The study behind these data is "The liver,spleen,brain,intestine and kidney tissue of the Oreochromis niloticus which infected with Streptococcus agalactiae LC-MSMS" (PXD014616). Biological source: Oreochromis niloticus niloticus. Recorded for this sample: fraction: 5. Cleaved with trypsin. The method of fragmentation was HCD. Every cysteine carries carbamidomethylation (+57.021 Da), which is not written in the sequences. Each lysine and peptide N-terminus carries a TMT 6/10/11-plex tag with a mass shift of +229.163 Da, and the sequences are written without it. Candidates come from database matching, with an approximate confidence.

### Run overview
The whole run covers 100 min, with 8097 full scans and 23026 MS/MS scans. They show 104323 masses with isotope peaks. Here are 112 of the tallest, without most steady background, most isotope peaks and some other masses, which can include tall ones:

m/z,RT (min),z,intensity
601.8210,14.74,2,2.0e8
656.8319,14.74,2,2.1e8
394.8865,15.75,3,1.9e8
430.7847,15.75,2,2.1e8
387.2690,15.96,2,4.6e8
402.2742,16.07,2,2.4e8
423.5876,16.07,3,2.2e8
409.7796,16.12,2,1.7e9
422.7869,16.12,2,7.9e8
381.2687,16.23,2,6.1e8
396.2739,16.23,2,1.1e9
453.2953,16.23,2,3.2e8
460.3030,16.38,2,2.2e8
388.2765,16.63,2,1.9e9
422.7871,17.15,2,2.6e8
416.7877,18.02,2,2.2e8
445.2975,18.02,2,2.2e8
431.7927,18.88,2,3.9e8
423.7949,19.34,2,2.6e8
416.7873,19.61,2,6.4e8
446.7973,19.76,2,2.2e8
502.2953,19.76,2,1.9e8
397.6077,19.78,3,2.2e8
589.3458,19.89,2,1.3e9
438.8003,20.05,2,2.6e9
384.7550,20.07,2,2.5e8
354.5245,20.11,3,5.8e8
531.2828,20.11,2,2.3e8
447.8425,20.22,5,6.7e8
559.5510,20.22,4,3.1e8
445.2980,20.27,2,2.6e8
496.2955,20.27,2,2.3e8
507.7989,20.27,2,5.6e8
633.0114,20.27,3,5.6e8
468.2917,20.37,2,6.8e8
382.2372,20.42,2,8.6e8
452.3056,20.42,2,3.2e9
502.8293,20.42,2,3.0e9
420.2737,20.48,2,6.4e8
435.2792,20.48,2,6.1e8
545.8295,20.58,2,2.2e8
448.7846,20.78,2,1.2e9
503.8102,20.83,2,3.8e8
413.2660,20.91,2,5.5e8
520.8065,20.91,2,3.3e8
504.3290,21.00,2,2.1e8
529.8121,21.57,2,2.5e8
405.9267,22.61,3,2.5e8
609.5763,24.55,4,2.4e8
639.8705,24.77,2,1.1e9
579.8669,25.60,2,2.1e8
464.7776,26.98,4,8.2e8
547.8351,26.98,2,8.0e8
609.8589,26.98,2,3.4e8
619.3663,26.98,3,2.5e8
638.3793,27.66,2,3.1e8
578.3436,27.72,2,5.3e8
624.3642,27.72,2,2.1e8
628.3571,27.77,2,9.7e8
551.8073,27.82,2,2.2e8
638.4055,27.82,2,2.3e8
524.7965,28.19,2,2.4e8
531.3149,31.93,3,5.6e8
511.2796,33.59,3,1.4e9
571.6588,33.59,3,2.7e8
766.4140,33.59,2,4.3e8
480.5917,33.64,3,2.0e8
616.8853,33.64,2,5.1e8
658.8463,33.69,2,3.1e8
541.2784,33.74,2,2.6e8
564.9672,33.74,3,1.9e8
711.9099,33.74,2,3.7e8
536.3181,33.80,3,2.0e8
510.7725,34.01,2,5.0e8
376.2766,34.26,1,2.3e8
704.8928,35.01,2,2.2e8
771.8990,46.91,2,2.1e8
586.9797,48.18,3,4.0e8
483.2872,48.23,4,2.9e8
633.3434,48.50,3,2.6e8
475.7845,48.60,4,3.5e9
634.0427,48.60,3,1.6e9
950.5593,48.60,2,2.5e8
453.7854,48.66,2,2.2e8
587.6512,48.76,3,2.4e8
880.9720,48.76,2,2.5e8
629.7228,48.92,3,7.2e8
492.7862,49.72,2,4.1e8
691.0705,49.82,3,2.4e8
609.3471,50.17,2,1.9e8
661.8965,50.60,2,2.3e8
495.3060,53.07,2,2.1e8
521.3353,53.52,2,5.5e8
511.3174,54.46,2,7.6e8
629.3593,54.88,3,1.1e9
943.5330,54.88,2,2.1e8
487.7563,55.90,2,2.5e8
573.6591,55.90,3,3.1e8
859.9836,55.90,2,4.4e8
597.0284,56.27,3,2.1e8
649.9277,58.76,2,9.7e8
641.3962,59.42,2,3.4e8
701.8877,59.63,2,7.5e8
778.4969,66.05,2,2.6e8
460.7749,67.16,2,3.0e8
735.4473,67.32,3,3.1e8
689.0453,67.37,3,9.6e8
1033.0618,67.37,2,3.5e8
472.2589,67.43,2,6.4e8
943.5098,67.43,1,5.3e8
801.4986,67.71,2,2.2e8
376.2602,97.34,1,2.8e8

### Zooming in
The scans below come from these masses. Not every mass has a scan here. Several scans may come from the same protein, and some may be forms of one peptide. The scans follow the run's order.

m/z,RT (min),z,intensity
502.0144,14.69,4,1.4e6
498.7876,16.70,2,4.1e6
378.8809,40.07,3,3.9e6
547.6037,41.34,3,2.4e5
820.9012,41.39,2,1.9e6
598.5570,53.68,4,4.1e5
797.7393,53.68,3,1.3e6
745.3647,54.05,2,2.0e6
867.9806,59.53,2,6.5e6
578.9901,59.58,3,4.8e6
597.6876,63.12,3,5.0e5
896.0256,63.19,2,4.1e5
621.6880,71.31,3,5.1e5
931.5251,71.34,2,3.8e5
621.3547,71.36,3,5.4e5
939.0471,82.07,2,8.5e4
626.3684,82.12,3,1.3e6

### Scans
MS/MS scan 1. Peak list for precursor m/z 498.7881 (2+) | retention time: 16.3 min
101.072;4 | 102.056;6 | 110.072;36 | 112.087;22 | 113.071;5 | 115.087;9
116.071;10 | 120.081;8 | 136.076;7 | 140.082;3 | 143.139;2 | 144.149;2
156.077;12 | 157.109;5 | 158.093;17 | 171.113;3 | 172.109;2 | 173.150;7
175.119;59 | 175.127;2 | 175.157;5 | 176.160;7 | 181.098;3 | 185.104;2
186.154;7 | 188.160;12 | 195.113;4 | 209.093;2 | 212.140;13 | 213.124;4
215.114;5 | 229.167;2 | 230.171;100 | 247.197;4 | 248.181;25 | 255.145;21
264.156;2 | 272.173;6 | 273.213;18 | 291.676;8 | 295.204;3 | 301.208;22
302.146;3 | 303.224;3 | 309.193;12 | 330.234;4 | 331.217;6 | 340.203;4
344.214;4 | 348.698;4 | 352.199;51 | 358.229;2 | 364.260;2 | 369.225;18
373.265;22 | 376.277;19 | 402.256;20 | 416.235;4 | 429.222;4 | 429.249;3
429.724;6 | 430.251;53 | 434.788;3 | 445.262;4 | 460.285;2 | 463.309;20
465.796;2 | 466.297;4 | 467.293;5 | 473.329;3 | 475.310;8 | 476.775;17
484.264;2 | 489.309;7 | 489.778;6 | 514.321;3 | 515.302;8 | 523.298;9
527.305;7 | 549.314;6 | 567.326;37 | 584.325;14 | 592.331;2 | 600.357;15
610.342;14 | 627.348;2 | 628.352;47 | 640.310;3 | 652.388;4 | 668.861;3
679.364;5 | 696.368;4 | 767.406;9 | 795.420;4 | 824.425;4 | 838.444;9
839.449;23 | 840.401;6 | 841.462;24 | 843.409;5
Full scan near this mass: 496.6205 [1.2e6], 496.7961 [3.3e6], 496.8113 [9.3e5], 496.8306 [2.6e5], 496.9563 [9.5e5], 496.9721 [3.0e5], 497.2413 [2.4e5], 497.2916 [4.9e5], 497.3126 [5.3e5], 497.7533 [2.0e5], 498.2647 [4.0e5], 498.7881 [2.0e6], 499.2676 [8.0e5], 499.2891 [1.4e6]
ID: AEPTPPR (near certain, 99%)
From: Zinc finger protein 429 (LOC100693811, A0A669AW88)
Labelled peaks:
imm(E): 102.056
imm(R-NH3): 112.087
y(1)-H2O+: 157.109
y(1)-NH3+: 158.093
y(1)+: 175.119
cleaved tag: 230.171
y(2)-NH3+: 255.145
y(2)+: 272.173
a(1)+: 273.213
b(1)+: 301.208
y(3)-NH3+: 352.199
y(3)+: 369.225
a(2)+: 402.256
b(2)+: 430.251
b(3)+: 527.305
y(5)-H2O+: 549.314
y(5)+: 567.326
a(4)+: 600.357
b(4)-H2O+: 610.342
b(4)+: 628.352
y(6)+: 696.368

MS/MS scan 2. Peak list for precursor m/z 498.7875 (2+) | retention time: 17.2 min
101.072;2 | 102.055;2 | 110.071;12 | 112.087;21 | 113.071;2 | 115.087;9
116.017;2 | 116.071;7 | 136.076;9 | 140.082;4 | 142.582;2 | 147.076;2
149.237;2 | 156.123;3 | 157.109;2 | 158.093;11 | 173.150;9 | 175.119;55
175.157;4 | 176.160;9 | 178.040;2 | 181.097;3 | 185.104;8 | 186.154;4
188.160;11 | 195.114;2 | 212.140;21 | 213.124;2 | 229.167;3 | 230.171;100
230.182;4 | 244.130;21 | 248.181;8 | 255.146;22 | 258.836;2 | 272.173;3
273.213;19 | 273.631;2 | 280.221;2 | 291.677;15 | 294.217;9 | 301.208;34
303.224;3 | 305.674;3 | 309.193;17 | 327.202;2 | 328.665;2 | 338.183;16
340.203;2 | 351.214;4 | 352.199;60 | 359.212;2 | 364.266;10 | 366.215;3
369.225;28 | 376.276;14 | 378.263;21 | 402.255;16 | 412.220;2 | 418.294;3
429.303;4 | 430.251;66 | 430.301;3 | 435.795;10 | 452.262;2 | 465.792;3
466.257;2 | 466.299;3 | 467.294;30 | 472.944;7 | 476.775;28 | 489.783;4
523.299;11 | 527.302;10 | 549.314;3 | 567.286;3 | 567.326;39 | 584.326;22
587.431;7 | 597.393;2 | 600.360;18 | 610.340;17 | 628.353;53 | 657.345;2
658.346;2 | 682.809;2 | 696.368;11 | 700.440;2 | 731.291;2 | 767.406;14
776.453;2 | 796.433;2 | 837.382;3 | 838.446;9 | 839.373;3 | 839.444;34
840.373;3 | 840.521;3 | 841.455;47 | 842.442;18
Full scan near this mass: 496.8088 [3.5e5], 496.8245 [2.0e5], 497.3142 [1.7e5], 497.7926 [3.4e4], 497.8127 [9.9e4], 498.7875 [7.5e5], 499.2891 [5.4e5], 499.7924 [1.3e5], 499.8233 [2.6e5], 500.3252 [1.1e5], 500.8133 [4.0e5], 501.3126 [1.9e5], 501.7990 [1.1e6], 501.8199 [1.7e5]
The same precursor as scan 1. Recurring here: scan 1's b(2)+, b(3)+, b(4)+, y(1)+, y(2)+, y(3)+, y(5)+ and y(6)+.
ID: AEPTPPR (near certain, 99%)
From: Zinc finger protein 429 (LOC100693811, A0A669AW88)
Labelled peaks:
imm(E): 102.055
imm(R-NH3): 112.087
y(1)-H2O+: 157.109
y(1)-NH3+: 158.093
y(1)+: 175.119
cleaved tag: 230.171
y(2)-NH3+: 255.146
y(2)+: 272.173
a(1)+: 273.213
b(1)+: 301.208
y(3)-H2O+: 351.214
y(3)-NH3+: 352.199
y(3)+: 369.225
a(2)+: 402.255
b(2)+: 430.251
y(4)-H2O+: 452.262
precursor-H2O++: 489.783
b(3)+: 527.302
y(5)-H2O+: 549.314
y(5)+: 567.326
a(4)+: 600.360
b(4)-H2O+: 610.340
b(4)+: 628.353
y(6)+: 696.368

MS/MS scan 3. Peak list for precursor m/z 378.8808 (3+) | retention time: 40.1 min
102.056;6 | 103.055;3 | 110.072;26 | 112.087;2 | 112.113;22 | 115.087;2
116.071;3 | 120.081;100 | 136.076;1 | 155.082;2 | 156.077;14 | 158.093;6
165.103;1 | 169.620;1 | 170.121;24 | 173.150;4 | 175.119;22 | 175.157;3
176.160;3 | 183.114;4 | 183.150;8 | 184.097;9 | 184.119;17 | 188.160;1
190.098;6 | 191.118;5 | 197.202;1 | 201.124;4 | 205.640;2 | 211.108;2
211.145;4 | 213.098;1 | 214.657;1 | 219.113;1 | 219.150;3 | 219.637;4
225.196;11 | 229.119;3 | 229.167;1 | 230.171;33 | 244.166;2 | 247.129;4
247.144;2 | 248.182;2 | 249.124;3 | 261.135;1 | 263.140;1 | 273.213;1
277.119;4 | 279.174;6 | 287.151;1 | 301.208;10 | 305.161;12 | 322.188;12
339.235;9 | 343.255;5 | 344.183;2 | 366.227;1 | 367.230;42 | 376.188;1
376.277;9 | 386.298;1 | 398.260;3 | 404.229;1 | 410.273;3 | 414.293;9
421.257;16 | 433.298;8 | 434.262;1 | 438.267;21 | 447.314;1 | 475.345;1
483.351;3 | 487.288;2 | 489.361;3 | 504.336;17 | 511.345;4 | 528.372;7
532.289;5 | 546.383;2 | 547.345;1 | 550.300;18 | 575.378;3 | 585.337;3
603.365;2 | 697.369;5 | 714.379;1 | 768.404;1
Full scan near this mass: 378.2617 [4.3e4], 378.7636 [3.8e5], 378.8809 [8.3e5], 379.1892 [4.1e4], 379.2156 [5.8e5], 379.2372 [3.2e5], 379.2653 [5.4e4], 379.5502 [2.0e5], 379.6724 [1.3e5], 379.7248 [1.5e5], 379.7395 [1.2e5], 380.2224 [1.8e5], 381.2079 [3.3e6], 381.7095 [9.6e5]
ID: HAFEVFR (near certain, 99%)
From: Cullin 3 (CUL3, A0A669BXF8)
Labelled peaks:
imm(E): 102.056
imm(H): 110.072
imm(R-NH3): 112.087
imm(F): 120.081
y(1)-NH3+: 158.093
y(1)+: 175.119
b(1)++: 184.119
internal AF-CO: 191.118
internal EV-CO: 201.124
internal EV-H2O: 211.108
internal AF: 219.113
internal VF-CO: 219.150
b(2)++: 219.637
internal EV: 229.119
cleaved tag: 230.171
internal VF: 247.144
internal FE-CO: 249.124
internal FE: 277.119
y(2)-NH3+: 305.161
y(2)+: 322.188
a(1)+: 339.235
b(1)+: 367.230
internal FEV: 376.188
y(3)-NH3+: 404.229
a(2)+: 410.273
y(3)+: 421.257
b(2)+: 438.267
y(4)-H2O+: 532.289
y(4)+: 550.300
b(3)+: 585.337
y(5)+: 697.369
b(4)+: 714.379
y(6)+: 768.404

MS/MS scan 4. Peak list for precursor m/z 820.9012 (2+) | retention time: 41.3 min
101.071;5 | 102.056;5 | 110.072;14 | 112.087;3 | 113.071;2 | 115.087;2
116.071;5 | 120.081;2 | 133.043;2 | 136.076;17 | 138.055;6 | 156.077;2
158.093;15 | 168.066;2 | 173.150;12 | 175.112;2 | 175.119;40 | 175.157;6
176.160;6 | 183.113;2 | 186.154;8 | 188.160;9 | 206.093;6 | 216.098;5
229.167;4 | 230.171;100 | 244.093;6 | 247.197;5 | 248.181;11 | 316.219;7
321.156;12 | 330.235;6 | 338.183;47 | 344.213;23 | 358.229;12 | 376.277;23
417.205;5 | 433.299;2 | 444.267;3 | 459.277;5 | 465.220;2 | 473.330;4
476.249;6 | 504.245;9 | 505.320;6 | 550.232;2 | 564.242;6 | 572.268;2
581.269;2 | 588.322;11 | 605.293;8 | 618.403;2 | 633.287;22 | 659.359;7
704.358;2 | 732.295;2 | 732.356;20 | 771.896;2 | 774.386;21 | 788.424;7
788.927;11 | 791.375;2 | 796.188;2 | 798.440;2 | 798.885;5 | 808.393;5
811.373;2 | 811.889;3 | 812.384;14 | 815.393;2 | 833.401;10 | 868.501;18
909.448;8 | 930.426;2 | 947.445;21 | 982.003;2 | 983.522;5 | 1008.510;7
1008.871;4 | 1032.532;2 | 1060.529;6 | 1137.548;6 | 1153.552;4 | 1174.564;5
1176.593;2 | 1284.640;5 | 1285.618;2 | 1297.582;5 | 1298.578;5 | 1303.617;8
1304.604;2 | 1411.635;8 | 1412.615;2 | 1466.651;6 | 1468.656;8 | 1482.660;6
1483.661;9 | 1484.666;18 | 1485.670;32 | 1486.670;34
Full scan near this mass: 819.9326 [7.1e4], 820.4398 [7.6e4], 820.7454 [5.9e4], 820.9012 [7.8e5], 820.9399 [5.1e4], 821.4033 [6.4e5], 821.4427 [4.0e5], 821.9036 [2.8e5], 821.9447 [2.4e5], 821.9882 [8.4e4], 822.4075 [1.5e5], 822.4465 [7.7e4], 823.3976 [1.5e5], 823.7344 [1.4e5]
ID: NCEVTNLNEYR (near certain, 99%)
From: Acidic leucine-rich nuclear phosphoprotein 32 family member (ANP32D, I3JE25)
Labelled peaks:
imm(E): 102.056
imm(R-NH3): 112.087
imm(C(cam)): 133.043
imm(Y): 136.076
y(1)-NH3+: 158.093
y(1)+: 175.119
cleaved tag: 230.171
a(1)+: 316.219
y(2)-NH3+: 321.156
y(2)+: 338.183
b(1)+: 344.213
a(2)+: 476.249
b(2)+: 504.245
y(4)-NH3+: 564.242
y(4)+: 581.269
a(3)+: 605.293
b(3)+: 633.287
a(4)+: 704.358
b(4)+: 732.356
y(6)-NH3+: 791.375
y(6)+: 808.393
precursor-H2O++: 811.889
precursor-NH3++: 812.384
b(5)-H2O+: 815.393
b(5)+: 833.401
y(7)+: 909.448
b(6)-NH3+: 930.426
b(6)+: 947.445
y(8)+: 1008.510
a(7)+: 1032.532
b(7)+: 1060.529
y(9)+: 1137.548
b(8)+: 1174.564
b(9)-H2O+: 1285.618
y(10)+: 1297.582
y(10)+ isotope: 1298.578
b(9)+: 1303.617

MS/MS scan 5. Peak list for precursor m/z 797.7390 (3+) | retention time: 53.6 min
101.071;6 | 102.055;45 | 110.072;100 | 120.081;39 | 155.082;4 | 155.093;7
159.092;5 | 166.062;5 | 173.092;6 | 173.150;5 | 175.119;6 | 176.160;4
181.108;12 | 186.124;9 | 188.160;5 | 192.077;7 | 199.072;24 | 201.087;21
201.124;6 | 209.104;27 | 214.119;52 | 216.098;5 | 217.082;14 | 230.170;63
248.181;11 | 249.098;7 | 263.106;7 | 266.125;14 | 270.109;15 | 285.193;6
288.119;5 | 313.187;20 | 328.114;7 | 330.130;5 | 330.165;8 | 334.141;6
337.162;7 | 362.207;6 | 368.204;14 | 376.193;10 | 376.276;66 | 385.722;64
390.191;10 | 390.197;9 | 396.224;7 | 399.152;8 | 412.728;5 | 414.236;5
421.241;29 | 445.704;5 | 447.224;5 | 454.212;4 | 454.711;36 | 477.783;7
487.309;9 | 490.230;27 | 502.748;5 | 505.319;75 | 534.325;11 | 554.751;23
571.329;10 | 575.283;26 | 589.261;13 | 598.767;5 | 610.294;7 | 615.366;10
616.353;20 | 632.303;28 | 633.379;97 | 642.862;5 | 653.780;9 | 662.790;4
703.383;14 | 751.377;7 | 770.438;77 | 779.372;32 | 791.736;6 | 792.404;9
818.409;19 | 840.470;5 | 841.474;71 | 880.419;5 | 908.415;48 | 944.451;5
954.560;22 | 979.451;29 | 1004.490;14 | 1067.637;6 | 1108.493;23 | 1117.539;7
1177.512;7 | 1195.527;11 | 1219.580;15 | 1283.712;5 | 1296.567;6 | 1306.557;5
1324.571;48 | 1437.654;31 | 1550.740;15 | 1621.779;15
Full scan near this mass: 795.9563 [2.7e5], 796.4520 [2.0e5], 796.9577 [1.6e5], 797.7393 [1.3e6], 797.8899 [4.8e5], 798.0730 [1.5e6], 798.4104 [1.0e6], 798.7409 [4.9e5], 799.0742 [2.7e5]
ID: CGQGFEAESELIAHQEK (near certain, 99%)
From: Zinc finger protein 429 (LOC100693811, A0A669AW88)
Labelled peaks:
imm(Q): 101.071
imm(E): 102.055
imm(H): 110.072
imm(F): 120.081
internal EA-CO: 173.092
internal AH-CO: 181.108
internal ES-H2O: 199.072
internal EA: 201.087
internal AH: 209.104
internal ES: 217.082
cleaved tag: 230.170
internal HQ: 266.125
internal AES-H2O: 270.109
internal AES: 288.119
internal EAE: 330.130
internal SEL: 330.165
internal GFE: 334.141
internal AHQ: 337.162
a(1)+: 362.207
y(1)+: 376.276
y(4)++: 385.722
b(1)+: 390.197
y(5)-NH3++: 412.728
y(5)++: 421.241
b(2)+: 447.224
y(6)++: 477.783
y(2)-H2O+: 487.309
y(2)+: 505.319
y(7)++: 534.325
b(3)+: 575.283
y(3)-H2O+: 615.366
y(3)-NH3+: 616.353
b(4)+: 632.303
y(3)+: 633.379
a(5)+: 751.377
y(4)+: 770.438
b(5)+: 779.372
precursor-H2O+++: 791.736
y(5)+: 841.474
a(6)+: 880.419
b(6)+: 908.415
y(6)+: 954.560
b(7)+: 979.451
y(7)+: 1067.637
b(8)+: 1108.493
b(9)-H2O+: 1177.512
b(9)+: 1195.527
y(9)+: 1283.712
a(10)+: 1296.567
b(10)-H2O+: 1306.557
b(10)+: 1324.571
b(11)+: 1437.654
b(12)+: 1550.740
b(13)+: 1621.779

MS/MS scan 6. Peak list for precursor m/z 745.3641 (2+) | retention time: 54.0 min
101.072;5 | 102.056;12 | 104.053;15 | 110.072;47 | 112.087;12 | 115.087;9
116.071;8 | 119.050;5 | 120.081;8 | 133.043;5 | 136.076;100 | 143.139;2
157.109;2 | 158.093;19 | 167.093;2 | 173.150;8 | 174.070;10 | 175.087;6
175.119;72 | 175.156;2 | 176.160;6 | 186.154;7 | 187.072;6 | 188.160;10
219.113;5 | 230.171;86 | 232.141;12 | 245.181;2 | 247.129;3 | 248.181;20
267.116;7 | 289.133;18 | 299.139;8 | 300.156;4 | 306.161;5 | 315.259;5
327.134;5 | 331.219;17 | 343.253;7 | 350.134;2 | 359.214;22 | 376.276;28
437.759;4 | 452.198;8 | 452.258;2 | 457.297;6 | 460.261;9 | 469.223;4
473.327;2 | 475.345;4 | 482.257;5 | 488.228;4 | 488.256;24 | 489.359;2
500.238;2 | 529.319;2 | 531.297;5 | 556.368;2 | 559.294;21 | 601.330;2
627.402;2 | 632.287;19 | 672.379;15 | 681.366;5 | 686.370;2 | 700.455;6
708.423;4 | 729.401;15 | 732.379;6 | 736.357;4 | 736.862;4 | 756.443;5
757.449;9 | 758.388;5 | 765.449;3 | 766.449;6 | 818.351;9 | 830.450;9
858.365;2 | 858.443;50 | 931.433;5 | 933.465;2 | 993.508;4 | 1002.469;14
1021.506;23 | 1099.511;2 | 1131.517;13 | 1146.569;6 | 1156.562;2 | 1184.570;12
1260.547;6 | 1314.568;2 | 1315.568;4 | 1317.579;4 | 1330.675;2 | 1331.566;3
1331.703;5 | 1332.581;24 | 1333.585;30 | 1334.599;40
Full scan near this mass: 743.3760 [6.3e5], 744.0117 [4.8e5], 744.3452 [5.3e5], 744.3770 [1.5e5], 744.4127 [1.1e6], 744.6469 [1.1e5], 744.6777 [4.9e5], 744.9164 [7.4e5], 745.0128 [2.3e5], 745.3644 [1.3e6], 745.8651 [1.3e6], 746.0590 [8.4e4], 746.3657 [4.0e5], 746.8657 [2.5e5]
ID: EEALGEYYMR (near certain, 99%)
From: Transcription elongation factor SPT5 (SUPT5H, A0A669AYQ3)
Labelled peaks:
imm(E): 102.056
imm(M): 104.053
imm(R-NH3): 112.087
imm(Y): 136.076
y(1)-H2O+: 157.109
y(1)-NH3+: 158.093
y(1)+: 175.119
internal GE: 187.072
cleaved tag: 230.171
y(2)-NH3+: 289.133
internal YY-CO: 299.139
internal LGE: 300.156
y(2)+: 306.161
internal YY: 327.134
a(1)+: 331.219
internal GEY: 350.134
b(1)+: 359.214
y(3)-NH3+: 452.198
a(2)+: 460.261
y(3)+: 469.223
b(2)+: 488.256
a(3)+: 531.297
b(3)+: 559.294
y(4)+: 632.287
b(4)+: 672.379
b(5)+: 729.401
precursor-H2O++: 736.357
precursor-H2O++ isotope: 736.862
y(6)+: 818.351
a(6)+: 830.450
b(6)+: 858.443
y(7)+: 931.433
a(7)+: 993.508
y(8)+: 1002.469
b(7)+: 1021.506
y(9)+: 1131.517
b(8)+: 1184.570

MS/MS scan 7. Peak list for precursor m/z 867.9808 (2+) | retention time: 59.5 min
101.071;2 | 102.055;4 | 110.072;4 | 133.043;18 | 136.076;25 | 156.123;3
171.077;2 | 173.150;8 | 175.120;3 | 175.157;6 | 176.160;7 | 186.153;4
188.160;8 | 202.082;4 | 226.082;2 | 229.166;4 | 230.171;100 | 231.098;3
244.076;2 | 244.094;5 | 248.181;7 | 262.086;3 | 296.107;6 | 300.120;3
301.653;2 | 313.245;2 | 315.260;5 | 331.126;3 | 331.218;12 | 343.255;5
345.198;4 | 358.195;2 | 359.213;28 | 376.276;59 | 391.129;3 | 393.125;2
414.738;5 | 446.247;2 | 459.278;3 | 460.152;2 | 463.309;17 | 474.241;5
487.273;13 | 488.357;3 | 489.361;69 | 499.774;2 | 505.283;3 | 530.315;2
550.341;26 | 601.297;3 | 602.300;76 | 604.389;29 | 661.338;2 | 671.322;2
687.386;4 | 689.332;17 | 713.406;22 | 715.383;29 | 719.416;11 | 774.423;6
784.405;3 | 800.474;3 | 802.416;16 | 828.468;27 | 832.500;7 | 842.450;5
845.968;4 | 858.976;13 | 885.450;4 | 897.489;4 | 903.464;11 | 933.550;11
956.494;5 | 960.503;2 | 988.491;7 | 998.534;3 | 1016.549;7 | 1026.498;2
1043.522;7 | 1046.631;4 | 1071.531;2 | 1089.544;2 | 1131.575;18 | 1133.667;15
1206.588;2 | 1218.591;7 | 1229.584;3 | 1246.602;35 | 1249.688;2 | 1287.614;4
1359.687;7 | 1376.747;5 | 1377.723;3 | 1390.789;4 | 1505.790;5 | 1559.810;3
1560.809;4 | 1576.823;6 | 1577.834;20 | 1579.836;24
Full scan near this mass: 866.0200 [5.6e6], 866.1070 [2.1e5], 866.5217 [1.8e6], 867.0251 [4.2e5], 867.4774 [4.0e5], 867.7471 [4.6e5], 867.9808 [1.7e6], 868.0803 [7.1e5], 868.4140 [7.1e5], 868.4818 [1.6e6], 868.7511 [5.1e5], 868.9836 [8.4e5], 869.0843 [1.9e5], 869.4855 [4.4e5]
ID: EQDSLTLDDIK (near certain, 99%)
From: 26S proteasome non-ATPase regulatory subunit 3 (PSMD3, A0A669CLA5)
Labelled peaks:
imm(Q): 101.071
imm(E): 102.055
cleaved tag: 230.171
internal QD: 244.094
internal QDS: 331.126
a(1)+: 331.218
b(1)+: 359.213
y(1)+: 376.276
a(2)+: 459.278
b(2)+: 487.273
y(2)+: 489.361
b(3)+: 602.300
y(3)+: 604.389
a(4)+: 661.338
b(4)-H2O+: 671.322
b(4)+: 689.332
y(4)+: 719.416
a(5)+: 774.423
b(5)-H2O+: 784.405
b(5)+: 802.416
y(5)+: 832.500
precursor-H2O++: 858.976
b(6)-H2O+: 885.450
b(6)+: 903.464
y(6)+: 933.550
b(7)-H2O+: 998.534
b(7)+: 1016.549
y(7)+: 1046.631
b(8)+: 1131.575
y(8)+: 1133.667
b(9)-NH3+: 1229.584
b(9)+: 1246.602
b(10)+: 1359.687
y(10)+: 1376.747

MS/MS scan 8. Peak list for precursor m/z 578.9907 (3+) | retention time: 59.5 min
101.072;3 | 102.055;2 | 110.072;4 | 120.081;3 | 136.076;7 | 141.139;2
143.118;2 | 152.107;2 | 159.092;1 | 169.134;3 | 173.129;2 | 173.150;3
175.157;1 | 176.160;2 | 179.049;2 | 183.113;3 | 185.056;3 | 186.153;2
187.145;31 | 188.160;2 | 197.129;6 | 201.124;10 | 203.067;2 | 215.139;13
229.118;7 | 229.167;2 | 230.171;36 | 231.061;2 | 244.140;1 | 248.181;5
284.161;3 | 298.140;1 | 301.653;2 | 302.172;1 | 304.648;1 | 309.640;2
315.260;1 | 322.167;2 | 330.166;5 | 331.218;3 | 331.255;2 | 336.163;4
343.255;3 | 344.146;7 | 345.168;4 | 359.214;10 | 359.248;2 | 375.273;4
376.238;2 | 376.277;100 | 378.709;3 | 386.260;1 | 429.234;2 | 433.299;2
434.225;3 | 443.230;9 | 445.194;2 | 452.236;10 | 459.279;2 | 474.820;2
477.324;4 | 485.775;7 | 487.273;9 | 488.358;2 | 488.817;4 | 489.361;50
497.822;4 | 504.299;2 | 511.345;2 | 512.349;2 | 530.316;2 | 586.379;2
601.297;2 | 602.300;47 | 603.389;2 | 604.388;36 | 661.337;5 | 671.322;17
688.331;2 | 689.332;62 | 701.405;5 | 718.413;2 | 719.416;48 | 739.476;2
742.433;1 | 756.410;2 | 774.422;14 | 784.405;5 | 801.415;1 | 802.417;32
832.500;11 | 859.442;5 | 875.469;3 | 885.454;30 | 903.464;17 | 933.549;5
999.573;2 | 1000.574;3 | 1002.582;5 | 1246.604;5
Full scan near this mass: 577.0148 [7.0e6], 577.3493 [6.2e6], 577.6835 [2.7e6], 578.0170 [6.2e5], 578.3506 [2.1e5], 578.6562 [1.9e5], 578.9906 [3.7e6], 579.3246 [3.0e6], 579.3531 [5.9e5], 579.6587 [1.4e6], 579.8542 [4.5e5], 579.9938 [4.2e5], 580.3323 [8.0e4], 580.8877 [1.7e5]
Same neutral mass as scan 7, at another charge and at about the same time. Recurring here: scan 7's b(6)+, b(9)+, y(1)+, y(2)+, y(3)+, y(4)+, y(5)+ and y(6)+.
ID: EQDSLTLDDIK (near certain, 99%)
From: 26S proteasome non-ATPase regulatory subunit 3 (PSMD3, A0A669CLA5)
Labelled peaks:
imm(Q): 101.072
imm(E): 102.055
internal SL-CO: 173.129
internal SL-H2O: 183.113
internal DS-H2O: 185.056
internal LT-CO: 187.145
internal LT-H2O: 197.129
internal SL: 201.124
internal DS: 203.067
internal LT: 215.139
internal LD: 229.118
cleaved tag: 230.171
internal DD: 231.061
internal SLT-H2O: 284.161
internal SLT: 302.172
internal TLD: 330.166
a(1)+: 331.218
internal LDD: 344.146
b(1)+: 359.214
y(1)-NH3+: 359.248
y(1)+: 376.277
internal TLDD: 445.194
a(2)+: 459.279
b(2)+: 487.273
y(2)+: 489.361
y(3)-H2O+: 586.379
b(3)+: 602.300
y(3)+: 604.388
a(4)+: 661.337
b(4)-H2O+: 671.322
b(4)+: 689.332
y(4)-H2O+: 701.405
y(4)+: 719.416
a(5)+: 774.422
b(5)-H2O+: 784.405
b(5)+: 802.417
y(5)+: 832.500
a(6)+: 875.469
b(6)-H2O+: 885.454
b(6)+: 903.464
y(6)+: 933.549
b(9)+: 1246.604

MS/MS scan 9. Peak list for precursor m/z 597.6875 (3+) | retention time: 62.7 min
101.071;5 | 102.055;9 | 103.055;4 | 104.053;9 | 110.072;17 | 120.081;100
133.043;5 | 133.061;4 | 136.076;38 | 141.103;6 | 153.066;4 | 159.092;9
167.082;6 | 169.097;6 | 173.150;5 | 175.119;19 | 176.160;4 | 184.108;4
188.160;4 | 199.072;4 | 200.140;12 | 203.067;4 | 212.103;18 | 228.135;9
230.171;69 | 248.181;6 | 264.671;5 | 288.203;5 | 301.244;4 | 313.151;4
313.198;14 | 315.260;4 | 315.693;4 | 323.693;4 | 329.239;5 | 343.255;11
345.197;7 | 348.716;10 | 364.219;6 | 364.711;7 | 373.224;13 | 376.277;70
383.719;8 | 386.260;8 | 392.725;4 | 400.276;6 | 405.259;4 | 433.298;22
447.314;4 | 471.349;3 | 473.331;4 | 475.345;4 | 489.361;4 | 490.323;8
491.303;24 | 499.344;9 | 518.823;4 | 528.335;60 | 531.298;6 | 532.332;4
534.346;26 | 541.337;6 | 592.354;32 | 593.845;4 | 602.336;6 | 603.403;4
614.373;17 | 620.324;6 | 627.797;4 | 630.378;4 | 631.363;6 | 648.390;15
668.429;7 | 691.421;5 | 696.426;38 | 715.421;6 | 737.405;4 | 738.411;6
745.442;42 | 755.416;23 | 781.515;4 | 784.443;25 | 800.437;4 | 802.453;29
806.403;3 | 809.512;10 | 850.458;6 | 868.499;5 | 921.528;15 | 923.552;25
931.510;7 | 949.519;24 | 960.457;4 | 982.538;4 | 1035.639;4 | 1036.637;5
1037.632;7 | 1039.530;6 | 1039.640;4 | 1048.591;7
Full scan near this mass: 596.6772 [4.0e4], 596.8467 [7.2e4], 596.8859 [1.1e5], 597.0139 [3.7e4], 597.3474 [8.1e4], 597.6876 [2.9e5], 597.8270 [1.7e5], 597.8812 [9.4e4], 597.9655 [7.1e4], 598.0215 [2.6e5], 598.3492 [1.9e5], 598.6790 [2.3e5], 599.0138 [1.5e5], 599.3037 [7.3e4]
ID: LGQPAINIYTDK (near certain, 99%)
From: EWS RNA-binding protein 1b (I3K6S2)
Labelled peaks:
imm(Q): 101.071
imm(Y): 136.076
cleaved tag: 230.171
a(1)+: 315.260
b(1)+: 343.255
y(1)+: 376.277
b(2)+: 400.276
y(2)+: 491.303
b(3)+: 528.335
y(3)+: 592.354
a(5)+: 668.429
b(5)+: 696.426
y(4)-H2O+: 737.405
y(4)+: 755.416
a(6)+: 781.515
b(6)+: 809.512
y(5)+: 868.499
b(7)+: 923.552
y(6)+: 982.538
b(8)+: 1036.637
Likely interfering peptide: VGLDTSFVPNTGK/3 at m/z 598.35, with b(2)+ 386.260, y(2)+ 433.298, b(3)+ 499.344, y(3)+ 534.346, b(4)+ 614.373, y(4)+ 648.390, b(5)+ 715.421, y(5)+ 745.442, b(6)+ 802.453, b(7)+ 949.519, b(8)+ 1048.591

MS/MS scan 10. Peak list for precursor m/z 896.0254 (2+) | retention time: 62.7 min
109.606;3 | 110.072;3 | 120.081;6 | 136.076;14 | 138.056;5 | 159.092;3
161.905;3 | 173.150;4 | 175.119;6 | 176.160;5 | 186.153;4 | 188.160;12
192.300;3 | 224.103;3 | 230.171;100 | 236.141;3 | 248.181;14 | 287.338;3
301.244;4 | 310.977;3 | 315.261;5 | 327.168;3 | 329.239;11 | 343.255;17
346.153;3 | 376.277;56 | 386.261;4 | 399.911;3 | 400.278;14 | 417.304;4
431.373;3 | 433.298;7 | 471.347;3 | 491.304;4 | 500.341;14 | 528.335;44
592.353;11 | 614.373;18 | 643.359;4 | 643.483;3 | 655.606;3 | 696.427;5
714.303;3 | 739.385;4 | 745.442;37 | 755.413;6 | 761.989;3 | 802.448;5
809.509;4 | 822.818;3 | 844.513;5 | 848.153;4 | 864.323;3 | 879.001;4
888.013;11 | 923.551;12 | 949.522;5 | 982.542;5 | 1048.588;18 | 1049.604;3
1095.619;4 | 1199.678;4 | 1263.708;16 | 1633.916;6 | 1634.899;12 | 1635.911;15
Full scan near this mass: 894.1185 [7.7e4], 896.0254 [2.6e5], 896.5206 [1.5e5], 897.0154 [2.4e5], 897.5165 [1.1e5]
Same neutral mass as scan 9, in a different charge state and at about the same time. Shared peaks include scan 9's b(5)+, b(6)+, b(7)+, y(1)+, y(2)+, y(3)+, y(4)+ and y(6)+.
ID: LGQPAINIYTDK (near certain, 99%)
From: EWS RNA-binding protein 1b (I3K6S2)
Labelled peaks:
imm(Y): 136.076
cleaved tag: 230.171
a(1)+: 315.261
b(1)+: 343.255
y(1)+: 376.277
b(2)+: 400.278
y(2)+: 491.304
a(3)+: 500.341
b(3)+: 528.335
y(3)+: 592.353
b(5)+: 696.427
y(4)+: 755.413
b(6)+: 809.509
b(7)+: 923.551
y(6)+: 982.542
y(7)+: 1095.619
y(9)+: 1263.708
Likely interfering peptide: VGLDTSFVPNTGK/2 at m/z 897.01, with b(2)+ 386.261, y(2)+ 433.298, b(4)+ 614.373, y(5)+ 745.442, b(6)+ 802.448, y(6)+ 844.513, b(7)+ 949.522, b(8)+ 1048.588

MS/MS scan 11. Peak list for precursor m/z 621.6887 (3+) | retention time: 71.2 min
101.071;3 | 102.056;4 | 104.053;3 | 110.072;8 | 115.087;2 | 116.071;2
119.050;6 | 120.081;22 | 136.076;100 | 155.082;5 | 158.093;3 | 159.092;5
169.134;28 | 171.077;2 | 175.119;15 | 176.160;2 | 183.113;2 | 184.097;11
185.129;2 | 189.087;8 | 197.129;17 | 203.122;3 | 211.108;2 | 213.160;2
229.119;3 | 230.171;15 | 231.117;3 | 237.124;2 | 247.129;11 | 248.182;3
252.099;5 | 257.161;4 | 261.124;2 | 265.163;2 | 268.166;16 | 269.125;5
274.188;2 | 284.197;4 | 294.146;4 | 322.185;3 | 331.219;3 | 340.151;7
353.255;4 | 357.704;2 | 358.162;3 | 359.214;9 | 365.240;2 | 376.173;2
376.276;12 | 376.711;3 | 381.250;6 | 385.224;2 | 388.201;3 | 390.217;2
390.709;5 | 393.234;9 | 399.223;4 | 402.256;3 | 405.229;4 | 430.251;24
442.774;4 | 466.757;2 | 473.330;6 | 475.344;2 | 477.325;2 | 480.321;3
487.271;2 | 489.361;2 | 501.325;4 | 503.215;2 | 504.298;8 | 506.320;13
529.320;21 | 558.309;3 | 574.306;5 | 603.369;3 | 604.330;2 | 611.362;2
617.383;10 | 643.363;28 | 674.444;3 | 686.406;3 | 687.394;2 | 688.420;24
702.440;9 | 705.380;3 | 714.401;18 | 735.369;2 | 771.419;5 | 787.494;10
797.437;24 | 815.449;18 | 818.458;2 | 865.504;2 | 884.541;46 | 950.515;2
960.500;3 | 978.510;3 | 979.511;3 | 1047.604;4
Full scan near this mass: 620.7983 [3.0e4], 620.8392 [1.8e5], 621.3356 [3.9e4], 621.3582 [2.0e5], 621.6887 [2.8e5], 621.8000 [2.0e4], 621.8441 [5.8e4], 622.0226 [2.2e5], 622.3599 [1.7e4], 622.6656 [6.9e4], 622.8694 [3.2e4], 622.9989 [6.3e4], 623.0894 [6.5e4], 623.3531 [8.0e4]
ID: EAVNATYPVAIVMVR at M+1 (near certain, 99%)
From: Deoxyribose-phosphate aldolase (DERA, A0A669EAP9)
Labelled peaks:
imm(E): 102.056
imm(M): 104.053
imm(Y): 136.076
y(1)-NH3+: 158.093
internal PV-CO: 169.134
y(1)+: 175.119
internal AI: 185.129
internal PV: 197.129
internal VM-CO: 203.122
internal IV: 213.160
cleaved tag: 230.171
internal VM: 231.117
y(2)-NH3+: 257.161
internal YP: 261.124
internal PVA: 268.166
y(2)+: 274.188
internal VAI: 284.197
a(1)+: 331.219
b(1)+: 359.214
internal PVAI: 381.250
y(3)-NH3+: 388.201
a(2)+: 402.256
y(3)+: 405.229
b(2)+: 430.251
y(8)++: 442.774
internal PVAIV: 480.321
y(4)-NH3+: 487.271
a(3)+: 501.325
y(4)+: 504.298
b(3)+: 529.320
internal PVAIVM: 611.362
y(5)+: 617.383
b(4)+: 643.363
a(5)+: 686.406
y(6)+: 688.420
b(5)+: 714.401
y(7)+: 787.494
b(6)-H2O+: 797.437
b(6)+: 815.449
y(8)+: 884.541
a(7)+: 950.515
b(7)-H2O+: 960.500
b(7)+: 978.510
b(7)+ isotope: 979.511
y(9)+: 1047.604

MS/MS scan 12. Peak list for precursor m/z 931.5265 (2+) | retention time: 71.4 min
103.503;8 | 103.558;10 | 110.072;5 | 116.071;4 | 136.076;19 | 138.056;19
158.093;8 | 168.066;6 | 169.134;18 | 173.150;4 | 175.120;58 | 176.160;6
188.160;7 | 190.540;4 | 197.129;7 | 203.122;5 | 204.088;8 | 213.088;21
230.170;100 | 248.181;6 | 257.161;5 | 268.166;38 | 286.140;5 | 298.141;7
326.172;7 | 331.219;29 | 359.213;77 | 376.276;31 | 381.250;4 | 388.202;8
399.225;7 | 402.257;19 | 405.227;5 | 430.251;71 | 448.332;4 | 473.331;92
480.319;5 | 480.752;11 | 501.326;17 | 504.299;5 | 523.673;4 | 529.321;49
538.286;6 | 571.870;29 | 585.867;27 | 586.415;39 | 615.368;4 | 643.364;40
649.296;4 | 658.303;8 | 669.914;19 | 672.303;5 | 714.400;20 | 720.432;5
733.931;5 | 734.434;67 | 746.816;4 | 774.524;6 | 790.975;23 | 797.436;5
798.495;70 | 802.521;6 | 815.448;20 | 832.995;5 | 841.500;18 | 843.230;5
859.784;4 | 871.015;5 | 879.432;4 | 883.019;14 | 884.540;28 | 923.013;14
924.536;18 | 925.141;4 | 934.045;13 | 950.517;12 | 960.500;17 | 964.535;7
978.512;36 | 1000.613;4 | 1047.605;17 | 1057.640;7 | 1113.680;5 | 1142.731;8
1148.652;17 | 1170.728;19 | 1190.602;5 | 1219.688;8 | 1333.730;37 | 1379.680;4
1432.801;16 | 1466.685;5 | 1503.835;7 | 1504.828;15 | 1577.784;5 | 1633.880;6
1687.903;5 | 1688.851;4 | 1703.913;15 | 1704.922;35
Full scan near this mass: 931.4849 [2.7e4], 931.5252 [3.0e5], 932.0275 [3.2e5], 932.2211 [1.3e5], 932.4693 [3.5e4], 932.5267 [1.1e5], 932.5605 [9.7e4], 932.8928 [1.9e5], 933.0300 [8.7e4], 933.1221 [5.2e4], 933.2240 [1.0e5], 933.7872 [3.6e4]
ID: EAVNATYPVAIVMVR (near certain, 99%)
From: Deoxyribose-phosphate aldolase (DERA, A0A669EAP9)
Labelled peaks:
imm(Y): 136.076
y(1)-NH3+: 158.093
y(1)+: 175.120
cleaved tag: 230.170
y(2)-NH3+: 257.161
internal PVA: 268.166
a(1)+: 331.219
b(1)+: 359.213
internal PVAI: 381.250
y(3)-NH3+: 388.202
a(2)+: 402.257
y(3)+: 405.227
b(2)+: 430.251
internal PVAIV: 480.319
a(3)+: 501.326
y(4)+: 504.299
b(3)+: 529.321
a(4)+: 615.368
b(4)+: 643.364
b(5)+: 714.400
b(6)-H2O+: 797.436
b(6)+: 815.448
y(8)+: 884.540
precursor-NH3++: 923.013
a(7)+: 950.517
b(7)-H2O+: 960.500
b(7)+: 978.512
y(9)+: 1047.605
y(10)+: 1148.652
y(11)+: 1219.688
y(12)+: 1333.730
y(13)+: 1432.801
y(14)+: 1503.835
Likely interfering peptide: QSKPTGLPAEITTTLPDLPK/3 at m/z 932.22, with y(1)+ 376.276, y(2)+ 473.331, y(3)+ 586.415, y(5)+ 798.495, b(3)+ 802.521, b(6)+ 1057.640, y(8)+ 1113.680, b(7)+ 1170.728

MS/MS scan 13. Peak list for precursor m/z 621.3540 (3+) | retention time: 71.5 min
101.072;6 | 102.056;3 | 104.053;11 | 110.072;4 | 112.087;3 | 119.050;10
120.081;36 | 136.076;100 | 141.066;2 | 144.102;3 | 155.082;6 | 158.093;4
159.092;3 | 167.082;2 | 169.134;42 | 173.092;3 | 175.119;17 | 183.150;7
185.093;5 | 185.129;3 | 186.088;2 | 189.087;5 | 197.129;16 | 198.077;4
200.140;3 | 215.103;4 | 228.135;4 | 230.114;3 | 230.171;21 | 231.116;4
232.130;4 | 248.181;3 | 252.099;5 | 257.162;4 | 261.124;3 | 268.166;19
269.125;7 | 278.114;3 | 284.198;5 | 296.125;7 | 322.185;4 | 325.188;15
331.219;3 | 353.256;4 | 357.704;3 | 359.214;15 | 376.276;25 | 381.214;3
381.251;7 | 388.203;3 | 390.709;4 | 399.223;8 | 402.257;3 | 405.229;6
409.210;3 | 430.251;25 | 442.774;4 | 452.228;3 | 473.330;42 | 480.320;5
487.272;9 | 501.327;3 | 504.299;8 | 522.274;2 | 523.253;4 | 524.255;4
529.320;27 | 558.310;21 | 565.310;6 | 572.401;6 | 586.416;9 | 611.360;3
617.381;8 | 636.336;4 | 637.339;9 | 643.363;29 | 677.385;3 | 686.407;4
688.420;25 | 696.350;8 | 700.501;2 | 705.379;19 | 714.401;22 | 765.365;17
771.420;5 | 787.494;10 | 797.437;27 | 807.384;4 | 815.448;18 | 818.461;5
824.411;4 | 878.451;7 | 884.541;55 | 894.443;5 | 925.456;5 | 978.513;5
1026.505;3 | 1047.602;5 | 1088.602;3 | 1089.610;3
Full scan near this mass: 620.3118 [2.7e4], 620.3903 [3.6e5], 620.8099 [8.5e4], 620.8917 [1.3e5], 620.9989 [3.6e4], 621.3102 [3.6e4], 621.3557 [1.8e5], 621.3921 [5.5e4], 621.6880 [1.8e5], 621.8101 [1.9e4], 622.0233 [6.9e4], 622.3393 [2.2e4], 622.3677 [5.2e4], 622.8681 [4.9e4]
Same neutral mass as scan 12, at another charge and at about the same time. Recurring here: that scan's b(5)+, b(6)+, b(7)+, y(1)+, y(3)+, y(4)+, y(8)+ and y(9)+.
ID: EAVNATYPVAIVMVR (near certain, 99%)
From: Deoxyribose-phosphate aldolase (DERA, A0A669EAP9)
Labelled peaks:
imm(E): 102.056
imm(M): 104.053
imm(R-NH3): 112.087
imm(Y): 136.076
internal AT-H2O: 155.082
y(1)-NH3+: 158.093
internal PV-CO: 169.134
internal AT: 173.092
y(1)+: 175.119
internal AI: 185.129
internal NA: 186.088
internal PV: 197.129
cleaved tag: 230.171
internal VM: 231.116
y(2)-NH3+: 257.162
internal YP: 261.124
internal PVA: 268.166
internal VAI: 284.198
a(1)+: 331.219
b(1)+: 359.214
internal PVAI: 381.251
y(3)-NH3+: 388.203
a(2)+: 402.257
y(3)+: 405.229
b(2)+: 430.251
y(8)++: 442.774
internal PVAIV: 480.320
y(4)-NH3+: 487.272
a(3)+: 501.327
y(4)+: 504.299
b(3)+: 529.320
internal PVAIVM: 611.360
y(5)+: 617.381
b(4)+: 643.363
a(5)+: 686.407
y(6)+: 688.420
b(5)+: 714.401
y(7)+: 787.494
b(6)-H2O+: 797.437
b(6)+: 815.448
y(8)+: 884.541
b(7)+: 978.513
y(9)+: 1047.602

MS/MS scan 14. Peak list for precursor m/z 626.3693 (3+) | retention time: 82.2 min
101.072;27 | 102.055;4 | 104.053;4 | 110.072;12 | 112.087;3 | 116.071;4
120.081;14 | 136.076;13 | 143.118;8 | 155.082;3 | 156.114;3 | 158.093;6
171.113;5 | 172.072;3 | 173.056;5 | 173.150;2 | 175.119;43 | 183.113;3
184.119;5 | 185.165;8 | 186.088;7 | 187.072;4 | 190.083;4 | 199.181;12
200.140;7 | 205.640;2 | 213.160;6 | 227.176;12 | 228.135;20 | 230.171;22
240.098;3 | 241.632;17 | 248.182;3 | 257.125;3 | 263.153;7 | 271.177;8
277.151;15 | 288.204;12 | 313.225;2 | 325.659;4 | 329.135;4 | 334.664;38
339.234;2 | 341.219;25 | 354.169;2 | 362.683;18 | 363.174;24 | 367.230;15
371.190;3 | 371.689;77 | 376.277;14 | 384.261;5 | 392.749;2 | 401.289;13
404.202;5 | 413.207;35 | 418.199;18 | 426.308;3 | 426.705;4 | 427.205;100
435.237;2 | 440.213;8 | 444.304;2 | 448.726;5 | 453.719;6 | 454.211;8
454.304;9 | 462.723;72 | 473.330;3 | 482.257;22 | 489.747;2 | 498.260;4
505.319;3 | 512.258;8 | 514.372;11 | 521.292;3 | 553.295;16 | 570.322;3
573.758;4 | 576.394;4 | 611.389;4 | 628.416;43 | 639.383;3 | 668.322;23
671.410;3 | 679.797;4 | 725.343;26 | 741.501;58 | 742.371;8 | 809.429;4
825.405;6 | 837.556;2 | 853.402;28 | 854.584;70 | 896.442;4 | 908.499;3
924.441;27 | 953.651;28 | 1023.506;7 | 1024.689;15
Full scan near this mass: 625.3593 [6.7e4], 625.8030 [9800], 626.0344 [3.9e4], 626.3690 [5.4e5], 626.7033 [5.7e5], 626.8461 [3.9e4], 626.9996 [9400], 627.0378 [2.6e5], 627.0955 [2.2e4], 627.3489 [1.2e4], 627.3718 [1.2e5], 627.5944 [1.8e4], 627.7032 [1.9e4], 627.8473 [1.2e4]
ID: HDADGQAVLLNLLLR (near certain, 99%)
From: 26S proteasome non-ATPase regulatory subunit 3 (PSMD3, A0A669CLA5)
Labelled peaks:
imm(Q): 101.072
imm(H): 110.072
imm(R-NH3): 112.087
internal AV-CO: 143.118
y(1)-NH3+: 158.093
internal AV: 171.113
internal DG: 173.056
y(1)+: 175.119
b(1)++: 184.119
internal VL-CO: 185.165
internal GQ: 186.088
internal DA: 187.072
internal LL-CO: 199.181
internal LN-CO: 200.140
internal VL: 213.160
internal LL: 227.176
internal LN: 228.135
cleaved tag: 230.171
b(2)++: 241.632
internal GQA: 257.125
y(2)-NH3+: 271.177
b(3)++: 277.151
y(2)+: 288.204
b(4)-H2O++: 325.659
b(4)++: 334.664
a(1)+: 339.234
internal LLN: 341.219
b(5)-H2O++: 354.169
b(5)++: 363.174
b(1)+: 367.230
y(3)-NH3+: 384.261
y(3)+: 401.289
b(6)-H2O++: 418.199
b(6)++: 427.205
b(7)-H2O++: 453.719
b(7)-NH3++: 454.211
internal LLNL: 454.304
b(7)++: 462.723
b(2)+: 482.257
b(8)++: 512.258
y(4)+: 514.372
b(3)+: 553.295
y(5)-NH3+: 611.389
y(5)+: 628.416
b(4)+: 668.322
b(5)+: 725.343
y(6)+: 741.501
a(6)+: 825.405
y(7)-NH3+: 837.556
b(6)+: 853.402
y(7)+: 854.584
a(7)+: 896.442
b(7)+: 924.441
y(8)+: 953.651
b(8)+: 1023.506
y(9)+: 1024.689

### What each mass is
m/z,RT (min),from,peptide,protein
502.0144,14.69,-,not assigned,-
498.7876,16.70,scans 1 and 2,AEPTPPR,Zinc finger protein 429 (A0A669AW88)
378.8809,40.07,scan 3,HAFEVFR,CUL3
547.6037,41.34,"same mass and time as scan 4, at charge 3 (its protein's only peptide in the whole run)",NCEVTNLNEYR,ANP32D (rests on one peptide)
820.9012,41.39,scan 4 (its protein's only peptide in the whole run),NCEVTNLNEYR,ANP32D (rests on one peptide)
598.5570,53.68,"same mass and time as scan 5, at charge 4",CGQGFEAESELIAHQEK,Zinc finger protein 429 (A0A669AW88)
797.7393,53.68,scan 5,CGQGFEAESELIAHQEK,Zinc finger protein 429 (A0A669AW88)
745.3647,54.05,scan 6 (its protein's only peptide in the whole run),EEALGEYYMR,SUPT5H (rests on one peptide)
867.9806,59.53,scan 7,EQDSLTLDDIK,PSMD3
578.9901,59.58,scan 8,EQDSLTLDDIK,PSMD3
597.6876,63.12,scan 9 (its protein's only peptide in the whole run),LGQPAINIYTDK,EWS RNA-binding protein 1b (I3K6S2) (rests on one peptide)
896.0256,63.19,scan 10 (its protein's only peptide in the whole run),LGQPAINIYTDK,EWS RNA-binding protein 1b (I3K6S2) (rests on one peptide)
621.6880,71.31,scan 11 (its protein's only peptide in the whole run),EAVNATYPVAIVMVR at M+1,DERA (rests on one peptide)
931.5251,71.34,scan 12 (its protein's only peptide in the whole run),EAVNATYPVAIVMVR,DERA (rests on one peptide)
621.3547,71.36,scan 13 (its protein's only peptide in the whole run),EAVNATYPVAIVMVR,DERA (rests on one peptide)
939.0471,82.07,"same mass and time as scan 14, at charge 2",HDADGQAVLLNLLLR,PSMD3
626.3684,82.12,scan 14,HDADGQAVLLNLLLR,PSMD3

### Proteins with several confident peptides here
- Scans 1, 2 and 5: 2 peptides of Zinc finger protein 429 (LOC100693811, A0A669AW88). These scans cover residues 195-211 and 315-321 of its 414 residues.
- Scans 7, 8 and 14: 2 peptides of 26S proteasome non-ATPase regulatory subunit 3 (PSMD3, A0A669CLA5). These scans cover residues 53-63 and 230-244 of its 575 residues.